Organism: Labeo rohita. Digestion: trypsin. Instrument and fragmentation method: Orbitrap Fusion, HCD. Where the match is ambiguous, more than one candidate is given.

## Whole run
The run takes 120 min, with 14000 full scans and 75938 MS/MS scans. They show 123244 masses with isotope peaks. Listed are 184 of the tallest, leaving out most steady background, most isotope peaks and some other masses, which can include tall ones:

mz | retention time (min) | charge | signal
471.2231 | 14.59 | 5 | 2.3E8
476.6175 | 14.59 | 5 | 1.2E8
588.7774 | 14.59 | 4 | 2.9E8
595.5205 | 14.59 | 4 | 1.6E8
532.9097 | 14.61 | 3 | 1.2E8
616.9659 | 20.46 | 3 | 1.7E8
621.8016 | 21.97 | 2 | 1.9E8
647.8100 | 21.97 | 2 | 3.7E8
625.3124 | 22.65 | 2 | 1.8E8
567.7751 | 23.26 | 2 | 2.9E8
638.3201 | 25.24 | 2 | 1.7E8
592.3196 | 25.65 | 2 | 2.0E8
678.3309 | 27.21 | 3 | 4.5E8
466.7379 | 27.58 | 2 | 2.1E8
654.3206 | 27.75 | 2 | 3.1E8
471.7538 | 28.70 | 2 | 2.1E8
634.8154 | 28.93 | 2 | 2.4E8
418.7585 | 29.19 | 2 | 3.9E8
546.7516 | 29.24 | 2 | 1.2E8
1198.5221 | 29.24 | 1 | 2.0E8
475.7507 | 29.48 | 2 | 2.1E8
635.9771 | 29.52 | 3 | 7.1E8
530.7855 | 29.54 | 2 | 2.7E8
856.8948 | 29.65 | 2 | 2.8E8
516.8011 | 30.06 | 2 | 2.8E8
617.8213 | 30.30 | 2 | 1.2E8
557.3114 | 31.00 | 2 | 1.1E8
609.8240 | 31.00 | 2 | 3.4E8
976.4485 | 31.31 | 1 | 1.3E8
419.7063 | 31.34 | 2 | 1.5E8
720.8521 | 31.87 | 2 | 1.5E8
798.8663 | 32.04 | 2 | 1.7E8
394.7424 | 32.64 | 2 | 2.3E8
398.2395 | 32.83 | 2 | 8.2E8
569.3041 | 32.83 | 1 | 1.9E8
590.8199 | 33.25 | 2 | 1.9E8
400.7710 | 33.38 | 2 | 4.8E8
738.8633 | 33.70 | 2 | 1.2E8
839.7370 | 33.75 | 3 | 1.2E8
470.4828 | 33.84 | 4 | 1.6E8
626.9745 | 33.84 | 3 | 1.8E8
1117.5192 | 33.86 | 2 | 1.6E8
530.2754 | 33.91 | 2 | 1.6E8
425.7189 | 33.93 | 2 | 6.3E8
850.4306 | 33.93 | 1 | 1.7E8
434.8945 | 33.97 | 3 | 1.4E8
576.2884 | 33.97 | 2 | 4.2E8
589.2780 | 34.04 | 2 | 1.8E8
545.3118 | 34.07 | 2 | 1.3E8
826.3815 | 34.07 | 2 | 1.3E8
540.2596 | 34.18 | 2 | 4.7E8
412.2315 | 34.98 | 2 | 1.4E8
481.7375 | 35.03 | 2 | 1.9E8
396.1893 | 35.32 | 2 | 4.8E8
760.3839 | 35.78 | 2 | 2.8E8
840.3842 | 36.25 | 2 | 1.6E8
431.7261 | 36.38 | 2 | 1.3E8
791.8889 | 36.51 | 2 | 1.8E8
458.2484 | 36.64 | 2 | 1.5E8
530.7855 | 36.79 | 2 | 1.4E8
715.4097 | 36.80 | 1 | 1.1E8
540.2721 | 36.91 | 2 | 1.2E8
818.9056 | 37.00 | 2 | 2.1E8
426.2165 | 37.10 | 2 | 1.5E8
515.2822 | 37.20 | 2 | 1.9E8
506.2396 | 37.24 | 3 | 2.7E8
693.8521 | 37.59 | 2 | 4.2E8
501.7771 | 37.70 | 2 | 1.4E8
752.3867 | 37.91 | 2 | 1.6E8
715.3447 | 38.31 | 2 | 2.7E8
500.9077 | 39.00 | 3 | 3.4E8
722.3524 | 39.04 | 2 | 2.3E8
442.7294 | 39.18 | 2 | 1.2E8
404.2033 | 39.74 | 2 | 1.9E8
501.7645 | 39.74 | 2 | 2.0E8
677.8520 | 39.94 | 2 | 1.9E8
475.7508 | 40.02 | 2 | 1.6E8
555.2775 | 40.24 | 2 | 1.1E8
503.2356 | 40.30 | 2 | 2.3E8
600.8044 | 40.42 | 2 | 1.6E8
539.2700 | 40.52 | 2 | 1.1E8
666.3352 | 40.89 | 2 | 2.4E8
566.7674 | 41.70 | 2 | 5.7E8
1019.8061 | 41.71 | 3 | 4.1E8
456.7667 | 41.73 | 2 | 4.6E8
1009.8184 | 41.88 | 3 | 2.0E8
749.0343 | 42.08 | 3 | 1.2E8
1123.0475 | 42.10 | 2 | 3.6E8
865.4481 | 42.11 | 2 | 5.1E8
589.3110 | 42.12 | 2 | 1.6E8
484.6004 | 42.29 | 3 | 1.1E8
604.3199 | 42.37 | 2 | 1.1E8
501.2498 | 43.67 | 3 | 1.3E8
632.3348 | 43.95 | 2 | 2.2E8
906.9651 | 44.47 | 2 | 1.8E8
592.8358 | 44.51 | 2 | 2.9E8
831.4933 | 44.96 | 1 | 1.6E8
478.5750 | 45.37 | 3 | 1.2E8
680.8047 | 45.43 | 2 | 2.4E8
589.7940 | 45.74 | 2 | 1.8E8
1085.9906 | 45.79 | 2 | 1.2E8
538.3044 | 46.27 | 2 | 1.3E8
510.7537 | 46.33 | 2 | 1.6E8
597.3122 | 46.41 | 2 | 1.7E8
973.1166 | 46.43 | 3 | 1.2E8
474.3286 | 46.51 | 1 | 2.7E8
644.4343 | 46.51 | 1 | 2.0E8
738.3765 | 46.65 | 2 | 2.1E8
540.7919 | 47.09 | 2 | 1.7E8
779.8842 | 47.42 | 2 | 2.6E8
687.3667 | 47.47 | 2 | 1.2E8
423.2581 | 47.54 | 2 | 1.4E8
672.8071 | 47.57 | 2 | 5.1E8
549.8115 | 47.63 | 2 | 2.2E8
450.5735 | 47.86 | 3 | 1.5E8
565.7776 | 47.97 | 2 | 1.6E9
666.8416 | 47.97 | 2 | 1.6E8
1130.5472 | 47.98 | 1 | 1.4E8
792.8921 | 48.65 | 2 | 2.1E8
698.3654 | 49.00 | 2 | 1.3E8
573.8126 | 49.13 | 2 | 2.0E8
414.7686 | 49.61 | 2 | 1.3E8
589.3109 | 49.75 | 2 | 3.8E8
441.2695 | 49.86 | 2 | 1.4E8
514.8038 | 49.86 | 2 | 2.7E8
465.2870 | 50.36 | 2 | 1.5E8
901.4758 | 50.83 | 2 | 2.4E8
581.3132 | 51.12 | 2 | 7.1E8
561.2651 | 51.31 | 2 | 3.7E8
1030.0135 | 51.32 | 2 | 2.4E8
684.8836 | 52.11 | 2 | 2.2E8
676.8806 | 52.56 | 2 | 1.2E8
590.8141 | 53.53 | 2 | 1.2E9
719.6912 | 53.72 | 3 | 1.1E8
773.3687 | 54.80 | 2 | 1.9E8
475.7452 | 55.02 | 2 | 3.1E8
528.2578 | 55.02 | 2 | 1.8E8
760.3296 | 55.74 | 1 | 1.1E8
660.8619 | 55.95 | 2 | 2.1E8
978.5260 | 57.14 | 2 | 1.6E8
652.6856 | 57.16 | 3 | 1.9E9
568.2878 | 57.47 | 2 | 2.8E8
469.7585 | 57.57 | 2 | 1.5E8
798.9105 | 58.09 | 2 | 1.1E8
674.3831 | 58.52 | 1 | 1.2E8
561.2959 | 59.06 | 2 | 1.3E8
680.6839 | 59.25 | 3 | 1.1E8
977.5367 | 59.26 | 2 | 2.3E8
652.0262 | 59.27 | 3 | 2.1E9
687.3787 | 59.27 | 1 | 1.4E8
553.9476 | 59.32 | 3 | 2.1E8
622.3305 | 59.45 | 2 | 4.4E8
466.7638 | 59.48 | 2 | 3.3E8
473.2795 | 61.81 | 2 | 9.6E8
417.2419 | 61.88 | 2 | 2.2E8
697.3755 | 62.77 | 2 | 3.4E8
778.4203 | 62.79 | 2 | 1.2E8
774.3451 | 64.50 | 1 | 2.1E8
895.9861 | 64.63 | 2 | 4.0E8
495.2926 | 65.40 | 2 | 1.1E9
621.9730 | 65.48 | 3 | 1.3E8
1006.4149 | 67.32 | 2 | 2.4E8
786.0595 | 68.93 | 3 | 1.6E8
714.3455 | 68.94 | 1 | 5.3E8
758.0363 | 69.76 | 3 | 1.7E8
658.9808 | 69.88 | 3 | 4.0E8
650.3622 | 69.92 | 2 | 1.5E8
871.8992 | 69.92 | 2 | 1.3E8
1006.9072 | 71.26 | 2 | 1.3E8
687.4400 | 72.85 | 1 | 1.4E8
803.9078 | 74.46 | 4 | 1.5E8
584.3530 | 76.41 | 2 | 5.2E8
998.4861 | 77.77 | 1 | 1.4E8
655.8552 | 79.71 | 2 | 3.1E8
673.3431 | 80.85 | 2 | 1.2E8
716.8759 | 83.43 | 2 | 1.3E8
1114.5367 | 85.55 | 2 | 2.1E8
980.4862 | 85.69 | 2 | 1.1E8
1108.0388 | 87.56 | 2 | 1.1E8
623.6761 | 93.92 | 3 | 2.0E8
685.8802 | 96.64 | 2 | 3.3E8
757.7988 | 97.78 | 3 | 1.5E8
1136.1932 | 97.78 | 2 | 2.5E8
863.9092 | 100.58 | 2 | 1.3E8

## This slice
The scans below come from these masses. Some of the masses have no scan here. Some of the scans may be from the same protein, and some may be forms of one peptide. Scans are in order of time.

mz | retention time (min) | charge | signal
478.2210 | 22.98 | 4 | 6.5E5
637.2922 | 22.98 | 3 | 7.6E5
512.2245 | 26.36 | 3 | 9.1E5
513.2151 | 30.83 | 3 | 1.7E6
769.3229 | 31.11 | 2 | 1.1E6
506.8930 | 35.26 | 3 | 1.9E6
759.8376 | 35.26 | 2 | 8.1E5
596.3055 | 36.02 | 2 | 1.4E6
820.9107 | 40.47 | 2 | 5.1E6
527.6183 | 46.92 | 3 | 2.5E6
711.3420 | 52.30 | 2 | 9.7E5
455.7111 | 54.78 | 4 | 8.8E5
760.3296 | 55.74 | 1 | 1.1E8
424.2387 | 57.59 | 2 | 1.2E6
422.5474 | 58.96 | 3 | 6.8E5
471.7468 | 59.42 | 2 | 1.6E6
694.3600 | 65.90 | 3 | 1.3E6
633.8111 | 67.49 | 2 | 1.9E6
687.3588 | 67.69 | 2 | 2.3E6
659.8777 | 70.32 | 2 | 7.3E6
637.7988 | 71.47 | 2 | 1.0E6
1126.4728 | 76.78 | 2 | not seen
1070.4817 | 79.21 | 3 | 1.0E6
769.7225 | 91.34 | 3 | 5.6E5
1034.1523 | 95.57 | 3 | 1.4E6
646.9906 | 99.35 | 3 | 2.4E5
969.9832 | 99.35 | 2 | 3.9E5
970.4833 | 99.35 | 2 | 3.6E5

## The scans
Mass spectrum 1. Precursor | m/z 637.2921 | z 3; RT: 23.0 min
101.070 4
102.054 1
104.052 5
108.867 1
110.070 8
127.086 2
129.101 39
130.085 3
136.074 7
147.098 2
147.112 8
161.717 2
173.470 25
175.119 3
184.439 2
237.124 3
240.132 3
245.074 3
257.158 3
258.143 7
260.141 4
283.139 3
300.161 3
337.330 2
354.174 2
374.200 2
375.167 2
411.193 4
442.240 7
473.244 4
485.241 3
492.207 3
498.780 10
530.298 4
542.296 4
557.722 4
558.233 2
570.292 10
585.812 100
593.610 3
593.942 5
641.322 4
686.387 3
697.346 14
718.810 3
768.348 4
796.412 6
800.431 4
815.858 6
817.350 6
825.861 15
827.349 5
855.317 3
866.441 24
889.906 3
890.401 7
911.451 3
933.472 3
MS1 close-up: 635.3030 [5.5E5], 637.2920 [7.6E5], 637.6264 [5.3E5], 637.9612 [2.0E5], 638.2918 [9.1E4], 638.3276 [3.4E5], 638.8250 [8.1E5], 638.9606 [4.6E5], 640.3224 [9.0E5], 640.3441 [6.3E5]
Rank 1: MKDEENTEHVGTTYQK - strong
Fragment matches: y1-H2O at 129.101 | y14 2+ at 825.861 | y6 at 697.346 | imm H at 110.070 | y1 at 147.112 | y2-NH3 at 258.143 | imm Y at 136.074 | y7 at 796.412 | y14-NH3 2+ at 817.350 | imm M at 104.052 | y15 3+ isotope at 593.942 | b9 2+ at 557.722 | b2 at 260.141 | imm Q at 101.070 | y13 2+ at 768.348 | y1-NH3 at 130.085 | y2-H2O at 257.158 | y15 3+ at 593.610 | y8 at 933.472 | y15 2+ at 889.906 | b3 at 375.167 | imm E at 102.054

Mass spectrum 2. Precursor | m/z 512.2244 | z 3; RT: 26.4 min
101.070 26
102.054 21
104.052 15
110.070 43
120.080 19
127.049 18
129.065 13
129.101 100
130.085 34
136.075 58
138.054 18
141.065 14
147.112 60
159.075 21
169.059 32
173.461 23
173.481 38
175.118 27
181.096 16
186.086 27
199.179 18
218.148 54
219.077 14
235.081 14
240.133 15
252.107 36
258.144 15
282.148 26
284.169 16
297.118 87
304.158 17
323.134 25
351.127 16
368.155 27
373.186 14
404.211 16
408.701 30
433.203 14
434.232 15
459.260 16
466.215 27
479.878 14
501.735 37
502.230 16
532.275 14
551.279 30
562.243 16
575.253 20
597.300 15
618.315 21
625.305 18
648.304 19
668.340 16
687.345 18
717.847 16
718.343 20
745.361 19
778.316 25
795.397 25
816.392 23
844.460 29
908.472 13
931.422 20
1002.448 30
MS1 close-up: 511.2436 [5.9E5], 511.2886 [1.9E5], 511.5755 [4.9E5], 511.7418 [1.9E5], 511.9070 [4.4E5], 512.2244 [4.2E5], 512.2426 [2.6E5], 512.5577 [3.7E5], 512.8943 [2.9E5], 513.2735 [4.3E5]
Rank 1: QGAEWM[+15.9949]SPNQENK - strong
Fragment matches: y1-H2O at 129.101 | y1 at 147.112 | y1-NH3 at 130.085 | b2-NH3 at 169.059 | y7 2+ at 408.701 | b2 at 186.086 | b4-H2O at 368.155 | a1 at 101.070 | y7 at 816.392 | imm E at 102.054 | y9 2+ at 575.253 | imm M at 104.052

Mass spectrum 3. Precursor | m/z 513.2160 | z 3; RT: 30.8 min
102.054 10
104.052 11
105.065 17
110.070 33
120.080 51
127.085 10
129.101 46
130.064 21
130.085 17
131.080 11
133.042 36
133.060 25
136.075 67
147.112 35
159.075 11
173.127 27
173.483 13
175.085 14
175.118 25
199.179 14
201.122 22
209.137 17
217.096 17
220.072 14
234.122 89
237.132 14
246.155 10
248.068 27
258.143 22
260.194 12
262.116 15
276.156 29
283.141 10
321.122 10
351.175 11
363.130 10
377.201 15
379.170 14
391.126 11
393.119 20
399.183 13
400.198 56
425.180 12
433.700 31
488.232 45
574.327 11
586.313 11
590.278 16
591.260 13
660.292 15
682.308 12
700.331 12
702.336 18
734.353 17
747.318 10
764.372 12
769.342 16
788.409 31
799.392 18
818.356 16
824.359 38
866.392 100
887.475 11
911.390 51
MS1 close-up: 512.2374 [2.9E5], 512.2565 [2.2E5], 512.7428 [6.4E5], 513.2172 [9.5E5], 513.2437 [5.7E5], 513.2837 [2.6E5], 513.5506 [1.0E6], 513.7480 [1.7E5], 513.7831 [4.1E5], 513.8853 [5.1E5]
Rank 1: NFYSC[+57.0215]PSGHPDEK - very strong
Fragment matches: y8 at 866.392 | a2 at 234.122 | imm Y at 136.075 | imm F at 120.080 | y1-H2O at 129.101 | y4 at 488.232 | imm C(cam) at 133.042 | y1 at 147.112 | imm H at 110.070 | y8 2+ at 433.700 | y2 at 276.156 | y2-H2O at 258.143 | y1-NH3 at 130.085 | y7 at 769.342 | b2 at 262.116 | int PSGH at 379.170 | b3 at 425.180 | y6 at 682.308 | imm E at 102.054

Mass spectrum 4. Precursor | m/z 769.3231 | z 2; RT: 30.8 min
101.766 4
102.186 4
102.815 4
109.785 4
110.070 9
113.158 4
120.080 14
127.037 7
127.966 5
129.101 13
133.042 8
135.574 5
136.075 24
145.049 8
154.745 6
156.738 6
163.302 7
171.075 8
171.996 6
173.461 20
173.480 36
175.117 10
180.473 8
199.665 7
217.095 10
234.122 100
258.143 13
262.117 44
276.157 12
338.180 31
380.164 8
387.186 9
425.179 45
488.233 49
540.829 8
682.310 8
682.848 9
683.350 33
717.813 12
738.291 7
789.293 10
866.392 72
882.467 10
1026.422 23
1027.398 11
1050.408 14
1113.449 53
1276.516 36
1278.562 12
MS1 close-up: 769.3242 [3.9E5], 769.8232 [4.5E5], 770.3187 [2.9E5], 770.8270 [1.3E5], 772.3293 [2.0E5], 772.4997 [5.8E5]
Same neutral mass as scan 3, at another charge and at about the same time. Recurring here: that scan's b2, b3, y2, y4, y6 and y8.
Rank 1: NFYSC[+57.0215]PSGHPDEK - very strong
Fragment matches: a2 at 234.122 | y8 at 866.392 | y10 at 1113.449 | y4 at 488.233 | b3 at 425.179 | b2 at 262.117 | y11 at 1276.516 | imm Y at 136.075 | y9 at 1026.422 | imm F at 120.080 | b9 at 1050.408 | y1-H2O at 129.101 | y2-H2O at 258.143 | y2 at 276.157 | imm H at 110.070 | imm C(cam) at 133.042 | y6 at 682.310

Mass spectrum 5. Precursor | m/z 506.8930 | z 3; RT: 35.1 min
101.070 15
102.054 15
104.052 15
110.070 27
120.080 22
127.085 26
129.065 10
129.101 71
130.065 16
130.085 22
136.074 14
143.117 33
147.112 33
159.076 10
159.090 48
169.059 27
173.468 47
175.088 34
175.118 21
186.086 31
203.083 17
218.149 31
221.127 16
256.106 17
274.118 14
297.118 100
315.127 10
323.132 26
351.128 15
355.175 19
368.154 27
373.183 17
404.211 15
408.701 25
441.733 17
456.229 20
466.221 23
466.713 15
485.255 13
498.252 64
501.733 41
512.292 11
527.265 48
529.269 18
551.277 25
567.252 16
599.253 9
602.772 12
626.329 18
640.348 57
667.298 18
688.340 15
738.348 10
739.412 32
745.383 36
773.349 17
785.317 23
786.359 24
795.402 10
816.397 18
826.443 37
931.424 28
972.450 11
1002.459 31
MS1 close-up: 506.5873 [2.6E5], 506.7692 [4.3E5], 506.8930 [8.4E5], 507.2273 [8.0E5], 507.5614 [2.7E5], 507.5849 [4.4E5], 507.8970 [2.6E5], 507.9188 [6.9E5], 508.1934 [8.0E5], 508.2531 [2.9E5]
Compared with scan 2, the neutral mass is about 15.99 Da lighter. Shared peaks include that scan's b2, y1, y7 and y7 2+. Moved by the same mass, divided by the ion's charge: that scan's y9 2+ to 567.252.
Rank 1: QGAEWMSPNQENK - strong
Fragment matches: y1-H2O at 129.101 | imm W at 159.090 | y1 at 147.112 | b2 at 186.086 | b4-H2O at 368.154 | b2-NH3 at 169.059 | y7 2+ at 408.701 | y1-NH3 at 130.085 | y7 at 816.397 | y11 2+ at 667.298 | y9 2+ at 567.252 | imm M at 104.052 | imm E at 102.054 | a1 at 101.070

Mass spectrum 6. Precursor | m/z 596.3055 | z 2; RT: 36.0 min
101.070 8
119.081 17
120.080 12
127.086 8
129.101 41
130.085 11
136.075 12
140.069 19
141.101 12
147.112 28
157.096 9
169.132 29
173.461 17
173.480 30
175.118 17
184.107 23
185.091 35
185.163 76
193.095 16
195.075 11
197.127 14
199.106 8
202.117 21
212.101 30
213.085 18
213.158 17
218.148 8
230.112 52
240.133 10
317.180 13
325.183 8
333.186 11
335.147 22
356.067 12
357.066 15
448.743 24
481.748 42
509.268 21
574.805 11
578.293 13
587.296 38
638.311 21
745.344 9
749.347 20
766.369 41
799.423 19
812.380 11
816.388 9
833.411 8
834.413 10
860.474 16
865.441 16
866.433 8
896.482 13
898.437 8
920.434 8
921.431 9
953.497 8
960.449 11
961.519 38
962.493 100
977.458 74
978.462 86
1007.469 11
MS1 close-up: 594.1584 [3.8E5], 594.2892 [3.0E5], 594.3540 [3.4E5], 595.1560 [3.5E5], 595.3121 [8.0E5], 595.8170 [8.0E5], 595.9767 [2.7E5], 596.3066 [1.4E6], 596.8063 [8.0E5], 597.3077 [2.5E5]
Rank 1: QTPVQESGFAK - very strong
Fragment matches: y9 at 962.493 | b2 at 230.112 | y9 2+ at 481.748 | y1-H2O at 129.101 | y7 at 766.369 | prec-H2O 2+ at 587.296 | b2-H2O at 212.101 | y1 at 147.112 | y6 at 638.311 | y5 at 509.268 | a2 at 202.117 | y7-NH3 at 749.347 | b2-NH3 at 213.085 | y8 at 865.441 | imm F at 120.080 | y1-NH3 at 130.085 | int PVQ at 325.183 | a1 at 101.070 | y2 at 218.148
Further peaks fit a co-eluting peptide: VIGSGTNLDSAR, 2+, precursor 595.31. Ions: y1 at 175.118 | b2 at 213.158 | y3 at 333.186 | y8 at 833.411 | y9 at 920.434 | y10 at 977.458

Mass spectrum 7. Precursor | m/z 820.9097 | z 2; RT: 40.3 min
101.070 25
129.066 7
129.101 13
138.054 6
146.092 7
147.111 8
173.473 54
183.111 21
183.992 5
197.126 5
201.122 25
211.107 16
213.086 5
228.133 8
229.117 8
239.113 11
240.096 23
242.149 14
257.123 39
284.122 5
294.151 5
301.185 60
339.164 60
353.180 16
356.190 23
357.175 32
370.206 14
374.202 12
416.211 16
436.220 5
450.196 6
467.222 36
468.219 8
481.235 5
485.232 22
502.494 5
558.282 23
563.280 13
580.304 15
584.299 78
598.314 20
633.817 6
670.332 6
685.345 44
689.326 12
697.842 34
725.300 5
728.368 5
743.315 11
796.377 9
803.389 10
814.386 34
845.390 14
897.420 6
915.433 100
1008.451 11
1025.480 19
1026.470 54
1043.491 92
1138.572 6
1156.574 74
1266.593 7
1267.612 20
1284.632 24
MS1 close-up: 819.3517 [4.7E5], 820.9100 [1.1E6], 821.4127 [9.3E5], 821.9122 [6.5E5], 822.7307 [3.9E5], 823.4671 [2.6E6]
Rank 1: EVQQLQTETPADGPK - very strong
Fragment matches: y9 at 915.433 | y10 at 1043.491 | y6 at 584.299 | y11 at 1156.574 | b3-H2O at 339.164 | y3 at 301.185 | y10-NH3 at 1026.470 | y7 at 685.345 | int QQ at 257.123 | b4-H2O at 467.222 | y8 at 814.386 | y13-H2O 2+ at 697.842 | b3 at 357.175 | imm Q at 101.070 | a2 at 201.122 | y12 at 1284.632 | int VQQ at 356.190 | b4 at 485.232 | b5 at 598.314 | y12-NH3 at 1267.612 | y10-H2O at 1025.480 | b2-H2O at 211.107 | y4 at 416.211 | b5-H2O at 580.304 | int QQL at 370.206 | int QL at 242.149 | y1-H2O at 129.101 | y8-H2O at 796.377 | b2 at 229.117 | int VQ at 228.133 | y1 at 147.111 | y12-H2O 2+ at 633.817 | y9-H2O at 897.420 | y11-H2O at 1138.572 | int PAD at 284.122

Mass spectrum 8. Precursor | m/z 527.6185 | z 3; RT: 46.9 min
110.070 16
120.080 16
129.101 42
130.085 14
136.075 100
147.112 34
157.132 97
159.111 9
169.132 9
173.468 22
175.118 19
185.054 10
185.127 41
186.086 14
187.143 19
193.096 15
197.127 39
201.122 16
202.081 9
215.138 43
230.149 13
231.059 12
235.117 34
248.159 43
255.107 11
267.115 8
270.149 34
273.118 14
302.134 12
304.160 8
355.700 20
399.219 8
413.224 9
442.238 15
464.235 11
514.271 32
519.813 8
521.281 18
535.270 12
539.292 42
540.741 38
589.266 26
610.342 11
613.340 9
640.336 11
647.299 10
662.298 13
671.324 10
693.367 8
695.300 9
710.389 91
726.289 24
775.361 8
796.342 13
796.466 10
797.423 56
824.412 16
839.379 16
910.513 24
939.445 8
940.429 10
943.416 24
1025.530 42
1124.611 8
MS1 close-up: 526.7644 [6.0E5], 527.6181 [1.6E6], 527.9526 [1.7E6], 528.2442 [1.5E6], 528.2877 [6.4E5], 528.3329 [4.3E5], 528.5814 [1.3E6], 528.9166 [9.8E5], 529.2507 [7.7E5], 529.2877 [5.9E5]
Rank 1: AIANSVDISPVTTHR - very strong
Fragment matches: a2 at 157.132 | y6 at 710.389 | y7 at 797.423 | y9 at 1025.530 | b2 at 185.127 | y4 at 514.271 | y8 at 910.513 | y6 2+ at 355.700 | y1 at 175.118 | imm H at 110.070 | int ANS at 273.118 | int SVD at 302.134 | int ANS-H2O at 255.107 | b7 at 671.324 | y3 at 413.224 | y5 at 613.340 | y10 at 1124.611 | y7 2+ at 399.219 | y6-NH3 at 693.367
Further peaks fit a co-eluting peptide: EIYPHFTC[+57.0215]ATDTK, 3+, precursor 528.25. Ions: y1 at 147.112 | y2 at 248.159 | y4 at 464.235 | y5 at 535.270 | y6 at 695.300 | y7 at 796.342 | y8 at 943.416

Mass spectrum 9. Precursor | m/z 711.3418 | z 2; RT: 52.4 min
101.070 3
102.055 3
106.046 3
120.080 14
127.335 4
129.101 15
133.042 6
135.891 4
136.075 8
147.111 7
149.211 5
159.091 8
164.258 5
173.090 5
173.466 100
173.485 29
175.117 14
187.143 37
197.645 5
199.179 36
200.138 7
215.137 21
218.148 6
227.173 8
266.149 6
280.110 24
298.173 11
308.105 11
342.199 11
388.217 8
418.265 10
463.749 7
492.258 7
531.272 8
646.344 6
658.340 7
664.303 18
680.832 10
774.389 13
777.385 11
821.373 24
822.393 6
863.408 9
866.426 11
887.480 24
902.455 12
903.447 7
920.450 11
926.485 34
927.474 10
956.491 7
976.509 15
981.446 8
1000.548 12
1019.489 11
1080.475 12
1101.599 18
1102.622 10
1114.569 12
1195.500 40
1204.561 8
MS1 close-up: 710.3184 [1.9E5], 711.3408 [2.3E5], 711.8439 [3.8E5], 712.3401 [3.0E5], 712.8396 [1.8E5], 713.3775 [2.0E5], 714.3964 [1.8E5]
Rank 1: LLDC[+57.0215]VNC[+57.0215]ESIAK - very strong
Fragment matches: y10 at 1195.500 | a2 at 199.179 | y7 at 821.373 | y1-H2O at 129.101 | y9 at 1080.475 | b3 at 342.199 | y8 at 920.450 | y4 at 418.265 | b2 at 227.173 | y2-H2O at 200.138 | y1 at 147.111 | y2 at 218.148 | imm C(cam) at 133.042 | imm E at 102.055
Further peaks fit a co-eluting peptide: FAGGANQISEAMAR, 2+, precursor 711.84. Ions: y1 at 175.117 | y6 at 664.303 | y7 at 777.385 | y9 at 1019.489 | y12 at 1204.561

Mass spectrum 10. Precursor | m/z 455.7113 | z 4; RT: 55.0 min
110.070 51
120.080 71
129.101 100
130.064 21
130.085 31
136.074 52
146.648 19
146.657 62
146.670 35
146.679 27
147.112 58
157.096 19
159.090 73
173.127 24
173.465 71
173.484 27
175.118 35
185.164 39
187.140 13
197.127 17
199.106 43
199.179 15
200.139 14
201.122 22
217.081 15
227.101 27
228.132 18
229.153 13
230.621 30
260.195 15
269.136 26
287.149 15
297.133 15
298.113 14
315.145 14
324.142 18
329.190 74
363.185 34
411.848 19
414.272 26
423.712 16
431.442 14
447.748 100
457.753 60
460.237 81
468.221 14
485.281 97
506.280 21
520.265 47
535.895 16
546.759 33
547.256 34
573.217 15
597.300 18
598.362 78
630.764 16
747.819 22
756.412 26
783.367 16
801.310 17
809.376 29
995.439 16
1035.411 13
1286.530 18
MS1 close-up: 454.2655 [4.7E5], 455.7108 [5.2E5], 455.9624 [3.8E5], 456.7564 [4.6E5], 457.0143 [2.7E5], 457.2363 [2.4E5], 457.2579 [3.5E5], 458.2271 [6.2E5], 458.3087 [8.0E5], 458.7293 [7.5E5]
Rank 1: VPEWC[+57.0215]LDHWHPSEK - very strong
Fragment matches: y1-H2O at 129.101 | y4 at 460.237 | imm W at 159.090 | y1 at 147.112 | imm H at 110.070 | y3 at 363.185 | y1-NH3 at 130.085 | y4 2+ at 230.621 | y11 2+ at 747.819 | y5 at 597.300 | b2 at 197.127 | y6 at 783.367

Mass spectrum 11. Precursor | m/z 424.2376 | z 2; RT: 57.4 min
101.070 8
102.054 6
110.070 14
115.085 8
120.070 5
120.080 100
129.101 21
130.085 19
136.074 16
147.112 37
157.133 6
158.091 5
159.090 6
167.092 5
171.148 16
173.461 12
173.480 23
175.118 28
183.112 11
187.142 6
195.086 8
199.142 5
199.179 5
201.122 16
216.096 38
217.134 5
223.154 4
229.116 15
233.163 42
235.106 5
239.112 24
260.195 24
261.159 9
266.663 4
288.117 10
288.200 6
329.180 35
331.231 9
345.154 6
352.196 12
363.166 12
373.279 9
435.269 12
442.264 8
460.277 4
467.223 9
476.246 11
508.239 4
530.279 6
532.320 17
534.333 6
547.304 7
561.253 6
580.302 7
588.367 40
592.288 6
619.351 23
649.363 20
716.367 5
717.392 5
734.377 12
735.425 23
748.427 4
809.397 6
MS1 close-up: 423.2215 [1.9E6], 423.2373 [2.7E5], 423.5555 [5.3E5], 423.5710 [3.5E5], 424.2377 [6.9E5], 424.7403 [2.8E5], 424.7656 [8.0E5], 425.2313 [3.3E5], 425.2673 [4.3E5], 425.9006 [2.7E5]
Rank 1: LDSPFLR - strong
Fragment matches: imm F at 120.080 | y1 at 175.118 | y5 at 619.351 | y4 at 532.320 | a2 at 201.122 | b2 at 229.116 | y3 at 435.269 | y6 at 734.377 | y2 at 288.200 | y6-H2O at 716.367 | y1-NH3 at 158.091 | y4 2+ at 266.663

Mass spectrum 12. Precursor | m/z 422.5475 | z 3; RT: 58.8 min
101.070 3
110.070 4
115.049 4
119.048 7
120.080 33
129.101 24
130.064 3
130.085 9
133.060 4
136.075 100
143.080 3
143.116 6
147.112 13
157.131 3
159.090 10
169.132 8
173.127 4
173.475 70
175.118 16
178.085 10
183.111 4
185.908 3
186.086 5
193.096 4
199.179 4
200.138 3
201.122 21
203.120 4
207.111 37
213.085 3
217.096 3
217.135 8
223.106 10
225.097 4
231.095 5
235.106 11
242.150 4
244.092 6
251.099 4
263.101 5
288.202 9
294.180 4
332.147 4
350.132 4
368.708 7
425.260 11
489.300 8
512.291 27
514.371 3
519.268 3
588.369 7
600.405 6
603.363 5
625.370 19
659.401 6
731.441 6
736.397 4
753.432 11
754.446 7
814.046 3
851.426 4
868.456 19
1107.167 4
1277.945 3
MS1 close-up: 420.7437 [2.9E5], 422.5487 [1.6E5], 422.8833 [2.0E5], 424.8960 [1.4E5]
Rank 1: YSFDQLSHLR - very strong
Fragment matches: imm Y at 136.075 | int SF-CO at 207.111 | imm F at 120.080 | y4 at 512.291 | int LS at 201.122 | y7 at 868.456 | y5 at 625.370 | y1 at 175.118 | y6 at 753.432 | y3 at 425.260 | int SF at 235.106 | a2 at 223.106 | y2 at 288.202 | y6-NH3 2+ at 368.708 | int DQ at 244.092 | int FD at 263.101 | int LS-H2O at 183.111 | imm H at 110.070 | int SH at 225.097 | y6-NH3 at 736.397 | b2 at 251.099 | y7-NH3 at 851.426 | int LS-CO at 173.127 | int QL at 242.150 | int SFD at 350.132 | imm Q at 101.070 | int SF-H2O at 217.096

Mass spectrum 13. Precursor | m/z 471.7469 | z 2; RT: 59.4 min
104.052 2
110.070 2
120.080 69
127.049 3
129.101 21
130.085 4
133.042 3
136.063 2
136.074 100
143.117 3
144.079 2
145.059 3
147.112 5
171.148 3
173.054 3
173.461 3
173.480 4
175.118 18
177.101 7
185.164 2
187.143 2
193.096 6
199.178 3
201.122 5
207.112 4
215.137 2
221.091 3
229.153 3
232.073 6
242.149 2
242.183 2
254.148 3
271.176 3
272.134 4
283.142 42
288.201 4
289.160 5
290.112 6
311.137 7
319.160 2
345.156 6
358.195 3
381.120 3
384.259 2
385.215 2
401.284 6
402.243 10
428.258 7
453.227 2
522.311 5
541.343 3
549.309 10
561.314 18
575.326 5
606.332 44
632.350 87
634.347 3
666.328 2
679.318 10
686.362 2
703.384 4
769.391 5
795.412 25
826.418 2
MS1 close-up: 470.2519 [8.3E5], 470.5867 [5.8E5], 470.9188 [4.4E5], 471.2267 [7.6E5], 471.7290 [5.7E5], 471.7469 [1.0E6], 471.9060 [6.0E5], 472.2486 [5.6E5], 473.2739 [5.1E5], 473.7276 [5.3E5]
Rank 1: FYAC[+57.0215]LLR - very strong
Fragment matches: imm Y at 136.074 | y5 at 632.350 | imm F at 120.080 | a2 at 283.142 | y6 at 795.412 | y1 at 175.118 | y4 at 561.314 | b2 at 311.137 | int AC[+57.0215]L at 345.156 | y3 at 401.284 | int AC[+57.0215] at 232.073 | y2 at 288.201 | y2-NH3 at 271.176 | imm C(cam) at 133.042 | y3-NH3 at 384.259

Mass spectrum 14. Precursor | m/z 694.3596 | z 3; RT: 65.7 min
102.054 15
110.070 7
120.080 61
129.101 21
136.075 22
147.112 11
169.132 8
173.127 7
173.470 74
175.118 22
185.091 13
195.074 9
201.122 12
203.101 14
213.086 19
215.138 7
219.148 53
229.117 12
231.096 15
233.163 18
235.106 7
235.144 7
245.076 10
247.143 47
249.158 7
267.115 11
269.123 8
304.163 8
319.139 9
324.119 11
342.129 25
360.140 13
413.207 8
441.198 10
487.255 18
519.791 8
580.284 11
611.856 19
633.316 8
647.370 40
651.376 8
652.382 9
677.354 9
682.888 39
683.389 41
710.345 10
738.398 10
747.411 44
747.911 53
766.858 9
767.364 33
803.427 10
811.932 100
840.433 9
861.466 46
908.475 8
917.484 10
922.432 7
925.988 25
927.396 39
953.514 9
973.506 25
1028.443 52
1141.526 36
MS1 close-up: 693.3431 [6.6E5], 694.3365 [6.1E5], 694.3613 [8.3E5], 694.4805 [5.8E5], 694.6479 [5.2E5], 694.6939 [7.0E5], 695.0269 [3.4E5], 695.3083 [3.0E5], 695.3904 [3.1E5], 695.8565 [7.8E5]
Rank 1: ETEVEEAAAIIAQRPSNPR - very strong
Fragment matches: y15 2+ at 811.932 | y14 2+ isotope at 747.911 | y16 2+ at 861.466 | y14 2+ at 747.411 | y13 2+ isotope at 683.389 | y12 2+ at 647.370 | y13 2+ at 682.888 | y17 2+ at 925.988 | b3-H2O at 342.129 | y1 at 175.118 | y11 2+ at 611.856 | b2-H2O at 213.086 | a1 at 102.054 | b2 at 231.096 | a2 at 203.101 | b3 at 360.140 | b4-H2O at 441.198 | y17-NH3 2+ at 917.484 | y15-NH3 2+ at 803.427 | y14-H2O 2+ at 738.398 | y9 2+ at 519.791 | y8-NH3 at 908.475

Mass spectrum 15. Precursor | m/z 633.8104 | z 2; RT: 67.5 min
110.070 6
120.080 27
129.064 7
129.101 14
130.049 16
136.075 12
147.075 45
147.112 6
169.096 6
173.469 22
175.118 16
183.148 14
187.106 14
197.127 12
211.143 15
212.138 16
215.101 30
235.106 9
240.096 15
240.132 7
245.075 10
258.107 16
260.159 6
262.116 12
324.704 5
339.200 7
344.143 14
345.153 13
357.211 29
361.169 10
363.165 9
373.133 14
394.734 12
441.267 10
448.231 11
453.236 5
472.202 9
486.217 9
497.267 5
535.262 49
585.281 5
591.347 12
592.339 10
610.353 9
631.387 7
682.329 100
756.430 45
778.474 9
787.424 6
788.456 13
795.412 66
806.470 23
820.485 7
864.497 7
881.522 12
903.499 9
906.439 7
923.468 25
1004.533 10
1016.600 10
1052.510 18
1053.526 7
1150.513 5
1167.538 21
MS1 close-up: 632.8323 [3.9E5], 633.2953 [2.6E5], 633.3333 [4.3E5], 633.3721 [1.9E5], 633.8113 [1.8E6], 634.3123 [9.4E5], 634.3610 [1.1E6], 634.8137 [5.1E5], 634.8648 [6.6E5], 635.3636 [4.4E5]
Rank 1: VDEQLFSC[+57.0215]LR - very strong
Fragment matches: y5 at 682.329 | y6 at 795.412 | y4 at 535.262 | b2 at 215.101 | imm F at 120.080 | y7 at 923.468 | y9 at 1167.538 | y8 at 1052.510 | y1 at 175.118 | int EQ at 258.107 | int EQ-H2O at 240.096 | b3 at 344.143 | int DEQ at 373.133 | a2 at 187.106 | y3 at 448.231 | int DE at 245.075 | b4 at 472.202 | int DEQL at 486.217 | int FS at 235.106 | y7-NH3 at 906.439 | b5 at 585.281 | y7-H2O 2+ at 453.236 | y9-NH3 at 1150.513

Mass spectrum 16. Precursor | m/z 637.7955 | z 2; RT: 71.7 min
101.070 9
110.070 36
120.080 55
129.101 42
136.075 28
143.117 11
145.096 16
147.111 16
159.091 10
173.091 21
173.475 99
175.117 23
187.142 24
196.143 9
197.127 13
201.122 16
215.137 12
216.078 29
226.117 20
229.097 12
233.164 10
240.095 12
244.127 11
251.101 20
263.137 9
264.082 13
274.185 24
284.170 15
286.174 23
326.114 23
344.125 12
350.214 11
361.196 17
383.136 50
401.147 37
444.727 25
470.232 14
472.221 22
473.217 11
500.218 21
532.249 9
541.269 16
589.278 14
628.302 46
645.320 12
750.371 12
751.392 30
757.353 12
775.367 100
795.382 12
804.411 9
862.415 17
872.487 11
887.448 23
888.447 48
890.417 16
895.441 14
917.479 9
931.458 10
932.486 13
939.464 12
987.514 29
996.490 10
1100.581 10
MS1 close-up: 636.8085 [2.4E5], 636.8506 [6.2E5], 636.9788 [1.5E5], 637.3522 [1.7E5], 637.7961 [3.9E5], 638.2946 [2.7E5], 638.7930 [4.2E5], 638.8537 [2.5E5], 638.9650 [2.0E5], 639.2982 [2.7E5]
Rank 1: C[+39.9949]LSGVFSAGEHK - moderate
Fragment matches: y7 at 775.367 | imm F at 120.080 | b4-H2O at 383.136 | y6 at 628.302 | y1-H2O at 129.101 | b4 at 401.147 | imm H at 110.070 | b3-H2O at 326.114 | a5 at 472.221 | b5 at 500.218 | int SGV-H2O at 226.117 | y1 at 147.111 | y5 at 541.269 | y2 at 284.170 | y4 at 470.232 | a2 at 229.097 | y7-H2O at 757.353 | b3 at 344.125 | int SGV at 244.127 | y9 at 931.458

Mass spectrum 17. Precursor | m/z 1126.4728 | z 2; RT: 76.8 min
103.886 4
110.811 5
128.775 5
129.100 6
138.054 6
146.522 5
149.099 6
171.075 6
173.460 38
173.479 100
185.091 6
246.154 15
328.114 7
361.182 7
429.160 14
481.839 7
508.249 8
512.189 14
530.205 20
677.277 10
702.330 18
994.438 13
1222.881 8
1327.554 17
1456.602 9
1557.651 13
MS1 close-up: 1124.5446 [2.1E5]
Rank 1: [+42.0106]-SESTTFTEGEFYEGHFDAR - strong
Fragment matches: b5-H2O at 530.205 | y6 at 702.330 | y11 at 1327.554 | y2 at 246.154 | b4-H2O at 429.160 | y8 at 994.438 | y13 at 1557.651 | b6-H2O at 677.277 | y12 at 1456.602 | y4 at 508.249 | b3-H2O at 328.114 | y3 at 361.182

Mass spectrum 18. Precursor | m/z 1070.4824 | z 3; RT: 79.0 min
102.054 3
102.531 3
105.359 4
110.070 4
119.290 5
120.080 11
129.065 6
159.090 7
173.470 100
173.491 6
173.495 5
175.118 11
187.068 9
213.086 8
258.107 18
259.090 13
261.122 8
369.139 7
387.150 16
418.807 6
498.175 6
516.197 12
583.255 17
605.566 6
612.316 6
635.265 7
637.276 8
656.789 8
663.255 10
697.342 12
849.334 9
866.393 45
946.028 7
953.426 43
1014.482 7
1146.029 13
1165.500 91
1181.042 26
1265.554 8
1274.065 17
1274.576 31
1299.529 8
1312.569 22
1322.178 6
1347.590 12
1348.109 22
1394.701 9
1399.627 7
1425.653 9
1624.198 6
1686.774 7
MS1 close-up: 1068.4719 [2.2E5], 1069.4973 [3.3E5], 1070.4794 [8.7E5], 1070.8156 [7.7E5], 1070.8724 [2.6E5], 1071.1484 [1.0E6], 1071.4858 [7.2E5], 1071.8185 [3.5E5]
Rank 1: AGEEEFWANQHPQPYLFPDSPGGTSYER - strong
Fragment matches: y11 at 1165.500 | y8 at 866.393 | y9 at 953.426 | y21 2+ at 1181.042 | y12 at 1312.569 | b3 at 258.107 | y11 2+ at 583.255 | b4 at 387.150 | int EE at 259.090 | y1 at 175.118 | imm F at 120.080 | b6 at 663.255 | y13 at 1425.653 | b7 at 849.334 | int GE at 187.068 | int PY at 261.122 | b11 at 1299.529 | y22-NH3 2+ at 1265.554 | int PD at 213.086 | y12 2+ at 656.789 | b4-H2O at 369.139 | a6 at 635.265 | imm W at 159.090 | b2 at 129.065 | b5-H2O at 498.175 | imm H at 110.070 | imm E at 102.054

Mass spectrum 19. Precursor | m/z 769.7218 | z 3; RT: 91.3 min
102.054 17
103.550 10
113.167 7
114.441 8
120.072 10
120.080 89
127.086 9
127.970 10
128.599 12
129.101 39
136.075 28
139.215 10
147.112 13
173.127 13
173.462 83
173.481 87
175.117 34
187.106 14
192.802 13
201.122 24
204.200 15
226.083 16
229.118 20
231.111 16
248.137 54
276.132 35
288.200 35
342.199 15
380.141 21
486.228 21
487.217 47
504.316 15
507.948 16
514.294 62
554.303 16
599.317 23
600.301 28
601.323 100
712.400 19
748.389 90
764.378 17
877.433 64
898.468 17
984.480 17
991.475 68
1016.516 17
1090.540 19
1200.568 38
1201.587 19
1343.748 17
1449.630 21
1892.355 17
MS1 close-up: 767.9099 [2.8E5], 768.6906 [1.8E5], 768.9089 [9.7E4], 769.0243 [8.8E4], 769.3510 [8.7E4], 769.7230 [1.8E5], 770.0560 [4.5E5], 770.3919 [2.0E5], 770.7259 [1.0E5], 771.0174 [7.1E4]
Rank 1: QFLDLLKEDDVNEFSPELR - very strong
Fragment matches: y5 at 601.323 | y6 at 748.389 | imm F at 120.080 | y8 at 991.475 | y7 at 877.433 | y4 at 514.294 | a2 at 248.137 | b4-NH3 at 487.217 | b10-NH3 at 1200.568 | b2 at 276.132 | y2 at 288.200 | y1 at 175.117 | b5-NH3 at 600.301 | int LD-CO at 201.122 | b5-H2O at 599.317 | y12 at 1449.630 | b4-H2O at 486.228 | int LD at 229.118 | b6-H2O at 712.400 | y9 at 1090.540 | y17 2+ at 1016.516 | imm E at 102.054 | int LDL at 342.199

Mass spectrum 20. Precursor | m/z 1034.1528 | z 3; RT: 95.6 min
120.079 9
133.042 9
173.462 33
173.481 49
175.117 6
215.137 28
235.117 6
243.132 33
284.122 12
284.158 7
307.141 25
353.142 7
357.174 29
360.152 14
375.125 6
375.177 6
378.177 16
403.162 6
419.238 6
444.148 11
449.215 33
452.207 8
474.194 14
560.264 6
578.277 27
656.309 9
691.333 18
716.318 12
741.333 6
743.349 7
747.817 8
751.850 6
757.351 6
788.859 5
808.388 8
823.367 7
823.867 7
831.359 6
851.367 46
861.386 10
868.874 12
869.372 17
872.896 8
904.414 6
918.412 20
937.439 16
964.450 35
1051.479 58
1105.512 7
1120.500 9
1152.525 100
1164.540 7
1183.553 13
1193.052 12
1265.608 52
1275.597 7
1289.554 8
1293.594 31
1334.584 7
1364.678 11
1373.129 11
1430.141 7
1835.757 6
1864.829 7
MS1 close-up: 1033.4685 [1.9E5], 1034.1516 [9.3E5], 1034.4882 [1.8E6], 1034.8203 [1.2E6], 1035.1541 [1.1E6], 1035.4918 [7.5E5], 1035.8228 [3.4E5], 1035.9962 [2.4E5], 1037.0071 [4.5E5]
Rank 1: LENPFDPHTLEPADC[+57.0215]VITSLC[+57.0215]LEAAC[+57.0215]K - very strong
Fragment matches: y10 at 1152.525 | b9 at 1051.479 | y11 at 1265.608 | y7 at 851.367 | y8 at 964.450 | b2 at 243.132 | y4 at 449.215 | b11 at 1293.594 | b3 at 357.174 | a2 at 215.137 | y2 at 307.141 | b16 2+ at 918.412 | y6 at 691.333 | b15 2+ isotope at 869.372 | y3 at 378.177 | int PFD at 360.152 | int NPFD at 474.194 | int PAD at 284.122 | y21 2+ at 1193.052 | b15 2+ at 868.874 | b6 at 716.318 | y12 at 1364.678 | int PADC[+57.0215] at 444.148 | imm C(cam) at 133.042 | imm F at 120.079 | b11-H2O at 1275.597 | int PH at 235.117 | y16 2+ at 904.414 | int C[+57.0215]LE at 403.162 | b14 2+ at 788.859

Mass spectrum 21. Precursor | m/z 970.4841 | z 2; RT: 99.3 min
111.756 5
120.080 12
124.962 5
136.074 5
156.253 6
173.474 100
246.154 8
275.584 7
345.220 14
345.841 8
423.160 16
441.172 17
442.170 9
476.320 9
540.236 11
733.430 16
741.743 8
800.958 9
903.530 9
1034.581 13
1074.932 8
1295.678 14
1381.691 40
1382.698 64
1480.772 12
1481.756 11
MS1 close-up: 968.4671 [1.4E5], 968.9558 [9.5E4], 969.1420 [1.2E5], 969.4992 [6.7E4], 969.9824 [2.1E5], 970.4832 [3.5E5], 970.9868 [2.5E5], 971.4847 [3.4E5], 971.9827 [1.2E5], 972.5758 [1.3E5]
Rank 1: ENNTVSDFEAVFQLVAR selected as M+1 - strong
Fragment matches: y12 isotope at 1382.698 | y12 at 1381.691 | b4-H2O at 441.172 | y6 at 733.430 | y3 at 345.220 | imm F at 120.080 | y13 at 1480.772 | b5-H2O at 540.236 | y8 at 903.530 | y2 at 246.154

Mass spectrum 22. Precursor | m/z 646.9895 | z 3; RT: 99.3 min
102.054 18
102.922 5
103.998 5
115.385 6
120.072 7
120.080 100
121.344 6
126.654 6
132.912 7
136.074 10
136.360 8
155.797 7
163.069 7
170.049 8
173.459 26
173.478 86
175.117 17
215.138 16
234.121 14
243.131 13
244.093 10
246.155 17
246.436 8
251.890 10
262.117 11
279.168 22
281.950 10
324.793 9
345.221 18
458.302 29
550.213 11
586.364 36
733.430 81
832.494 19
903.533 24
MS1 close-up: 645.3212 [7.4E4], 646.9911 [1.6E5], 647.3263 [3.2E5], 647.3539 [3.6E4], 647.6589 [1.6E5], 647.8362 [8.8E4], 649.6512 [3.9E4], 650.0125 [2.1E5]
Rank 1: ENNTVSDFEAVFQLVAR - very strong
Fragment matches: imm F at 120.080 | y6 at 733.430 | y5 at 586.364 | y4 at 458.302 | y8 at 903.533 | y7 at 832.494 | y3 at 345.221 | a1 at 102.054 | y1 at 175.117 | y2 at 246.155 | b2 at 244.093

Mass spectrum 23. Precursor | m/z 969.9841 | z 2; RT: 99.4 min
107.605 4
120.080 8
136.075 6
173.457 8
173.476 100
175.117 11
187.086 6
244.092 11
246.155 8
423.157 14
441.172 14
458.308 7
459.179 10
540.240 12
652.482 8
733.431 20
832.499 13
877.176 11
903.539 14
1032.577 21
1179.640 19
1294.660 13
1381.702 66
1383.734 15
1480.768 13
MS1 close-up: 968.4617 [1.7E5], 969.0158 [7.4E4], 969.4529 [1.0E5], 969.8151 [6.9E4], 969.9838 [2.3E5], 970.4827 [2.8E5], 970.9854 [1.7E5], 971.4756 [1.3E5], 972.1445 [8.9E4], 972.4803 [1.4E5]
Same neutral mass as scan 22, in a different charge state and at about the same time. The peaks in common include that scan's b2, y1, y2, y4, y6, y7 and y8.
Rank 1: ENNTVSDFEAVFQLVAR - very strong
Fragment matches: y12 at 1381.702 | y9 at 1032.577 | y6 at 733.431 | y10 at 1179.640 | y8 at 903.539 | b4-H2O at 441.172 | y7 at 832.499 | y11 at 1294.660 | y13 at 1480.768 | b5-H2O at 540.240 | b2 at 244.092 | y1 at 175.117 | b4 at 459.179 | y2 at 246.155 | imm F at 120.080 | y4 at 458.308

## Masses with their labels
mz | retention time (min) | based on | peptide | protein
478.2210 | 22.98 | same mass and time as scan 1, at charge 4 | MKDEENTEHVGTTYQK | Drebrin (A0ABQ8LKA8)
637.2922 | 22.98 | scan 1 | MKDEENTEHVGTTYQK | Drebrin (A0ABQ8LKA8)
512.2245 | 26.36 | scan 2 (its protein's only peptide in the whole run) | QGAEWM[+15.9949]SPNQENK | Protocadherin-9 (A0ABQ8MLI5) (rests on one peptide)
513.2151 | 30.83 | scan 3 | NFYSC[+57.0215]PSGHPDEK | Nicotinamide N-methyltransferase (A0ABQ8LG22)
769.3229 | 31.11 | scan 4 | NFYSC[+57.0215]PSGHPDEK | Nicotinamide N-methyltransferase (A0ABQ8LG22)
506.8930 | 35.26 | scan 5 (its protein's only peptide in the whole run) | QGAEWMSPNQENK | Protocadherin-9 (A0ABQ8MLI5) (rests on one peptide)
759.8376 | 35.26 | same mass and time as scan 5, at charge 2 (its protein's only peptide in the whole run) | QGAEWMSPNQENK | Protocadherin-9 (A0ABQ8MLI5) (rests on one peptide)
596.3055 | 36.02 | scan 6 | QTPVQESGFAK | Drebrin (A0ABQ8LKA8)
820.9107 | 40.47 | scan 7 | EVQQLQTETPADGPK | Zinc finger BED domain-containing 4-like protein (A0A498LZ21)
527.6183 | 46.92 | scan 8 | AIANSVDISPVTTHR | Drebrin (A0ABQ8LKA8)
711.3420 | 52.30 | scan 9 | LLDC[+57.0215]VNC[+57.0215]ESIAK | NACHT, LRR and PYD domains-containing protein 1b allele 1 (A0ABQ8MF93)
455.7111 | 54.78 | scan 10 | VPEWC[+57.0215]LDHWHPSEK | Zinc finger BED domain-containing 4-like protein (A0A498LZ21)
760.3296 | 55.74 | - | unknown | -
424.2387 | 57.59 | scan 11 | LDSPFLR | Drebrin (A0ABQ8LKA8)
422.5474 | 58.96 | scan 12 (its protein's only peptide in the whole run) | YSFDQLSHLR | Aldehyde dehydrogenase (A0ABQ8M2T1) (rests on one peptide)
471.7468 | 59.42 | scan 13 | FYAC[+57.0215]LLR | Zinc finger BED domain-containing 4-like protein (A0A498LZ21)
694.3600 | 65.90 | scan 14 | ETEVEEAAAIIAQRPSNPR | Drebrin (A0ABQ8LKA8)
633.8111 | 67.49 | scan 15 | VDEQLFSC[+57.0215]LR | Nicotinamide N-methyltransferase (A0ABQ8LG22)
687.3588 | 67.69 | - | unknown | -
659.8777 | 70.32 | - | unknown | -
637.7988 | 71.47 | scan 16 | C[+39.9949]LSGVFSAGEHK (uncertain) | Nicotinamide N-methyltransferase (A0ABQ8LG22), if the peptide is right
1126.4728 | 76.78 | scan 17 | [+42.0106]-SESTTFTEGEFYEGHFDAR | Nicotinamide N-methyltransferase (A0ABQ8LG22)
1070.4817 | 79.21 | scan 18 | AGEEEFWANQHPQPYLFPDSPGGTSYER | Zinc finger BED domain-containing 4-like protein (A0A498LZ21)
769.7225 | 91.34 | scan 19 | QFLDLLKEDDVNEFSPELR | NACHT, LRR and PYD domains-containing protein 1b allele 1 (A0ABQ8MF93)
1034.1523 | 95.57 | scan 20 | LENPFDPHTLEPADC[+57.0215]VITSLC[+57.0215]LEAAC[+57.0215]K | Nicotinamide N-methyltransferase (A0ABQ8LG22)
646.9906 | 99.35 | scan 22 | ENNTVSDFEAVFQLVAR | Nicotinamide N-methyltransferase (A0ABQ8LG22)
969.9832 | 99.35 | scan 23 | ENNTVSDFEAVFQLVAR | Nicotinamide N-methyltransferase (A0ABQ8LG22)
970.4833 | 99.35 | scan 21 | ENNTVSDFEAVFQLVAR selected as M+1 | Nicotinamide N-methyltransferase (A0ABQ8LG22)

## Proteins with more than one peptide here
- Scans 1, 6, 8, 11 and 14: 5 peptides of Drebrin (H4Q32_019127, A0ABQ8LKA8). These scans cover residues 179-194, 293-311, 320-334, 338-344 and 412-422 of its 609 residues.
- Scans 3, 4, 15, 17, 20, 21, 22 and 23: 5 peptides of Nicotinamide N-methyltransferase (H4Q32_015650, A0ABQ8LG22). These scans cover residues 2-20, 25-37, 145-171, 206-215 and 244-260 of its 264 residues. Scan 16 may belong here too.
- Scans 7, 10, 13 and 18: 4 peptides of Zinc finger BED domain-containing 4-like protein (ROHU_009680, A0A498LZ21). These scans cover residues 623-629, 650-677, 683-696 and 720-734 of its 763 residues.
- Scans 9 and 19: 2 peptides of NACHT, LRR and PYD domains-containing protein 1b allele 1 (H4Q32_008508, A0ABQ8MF93). These scans cover residues 327-345 and 497-508 of its 528 residues.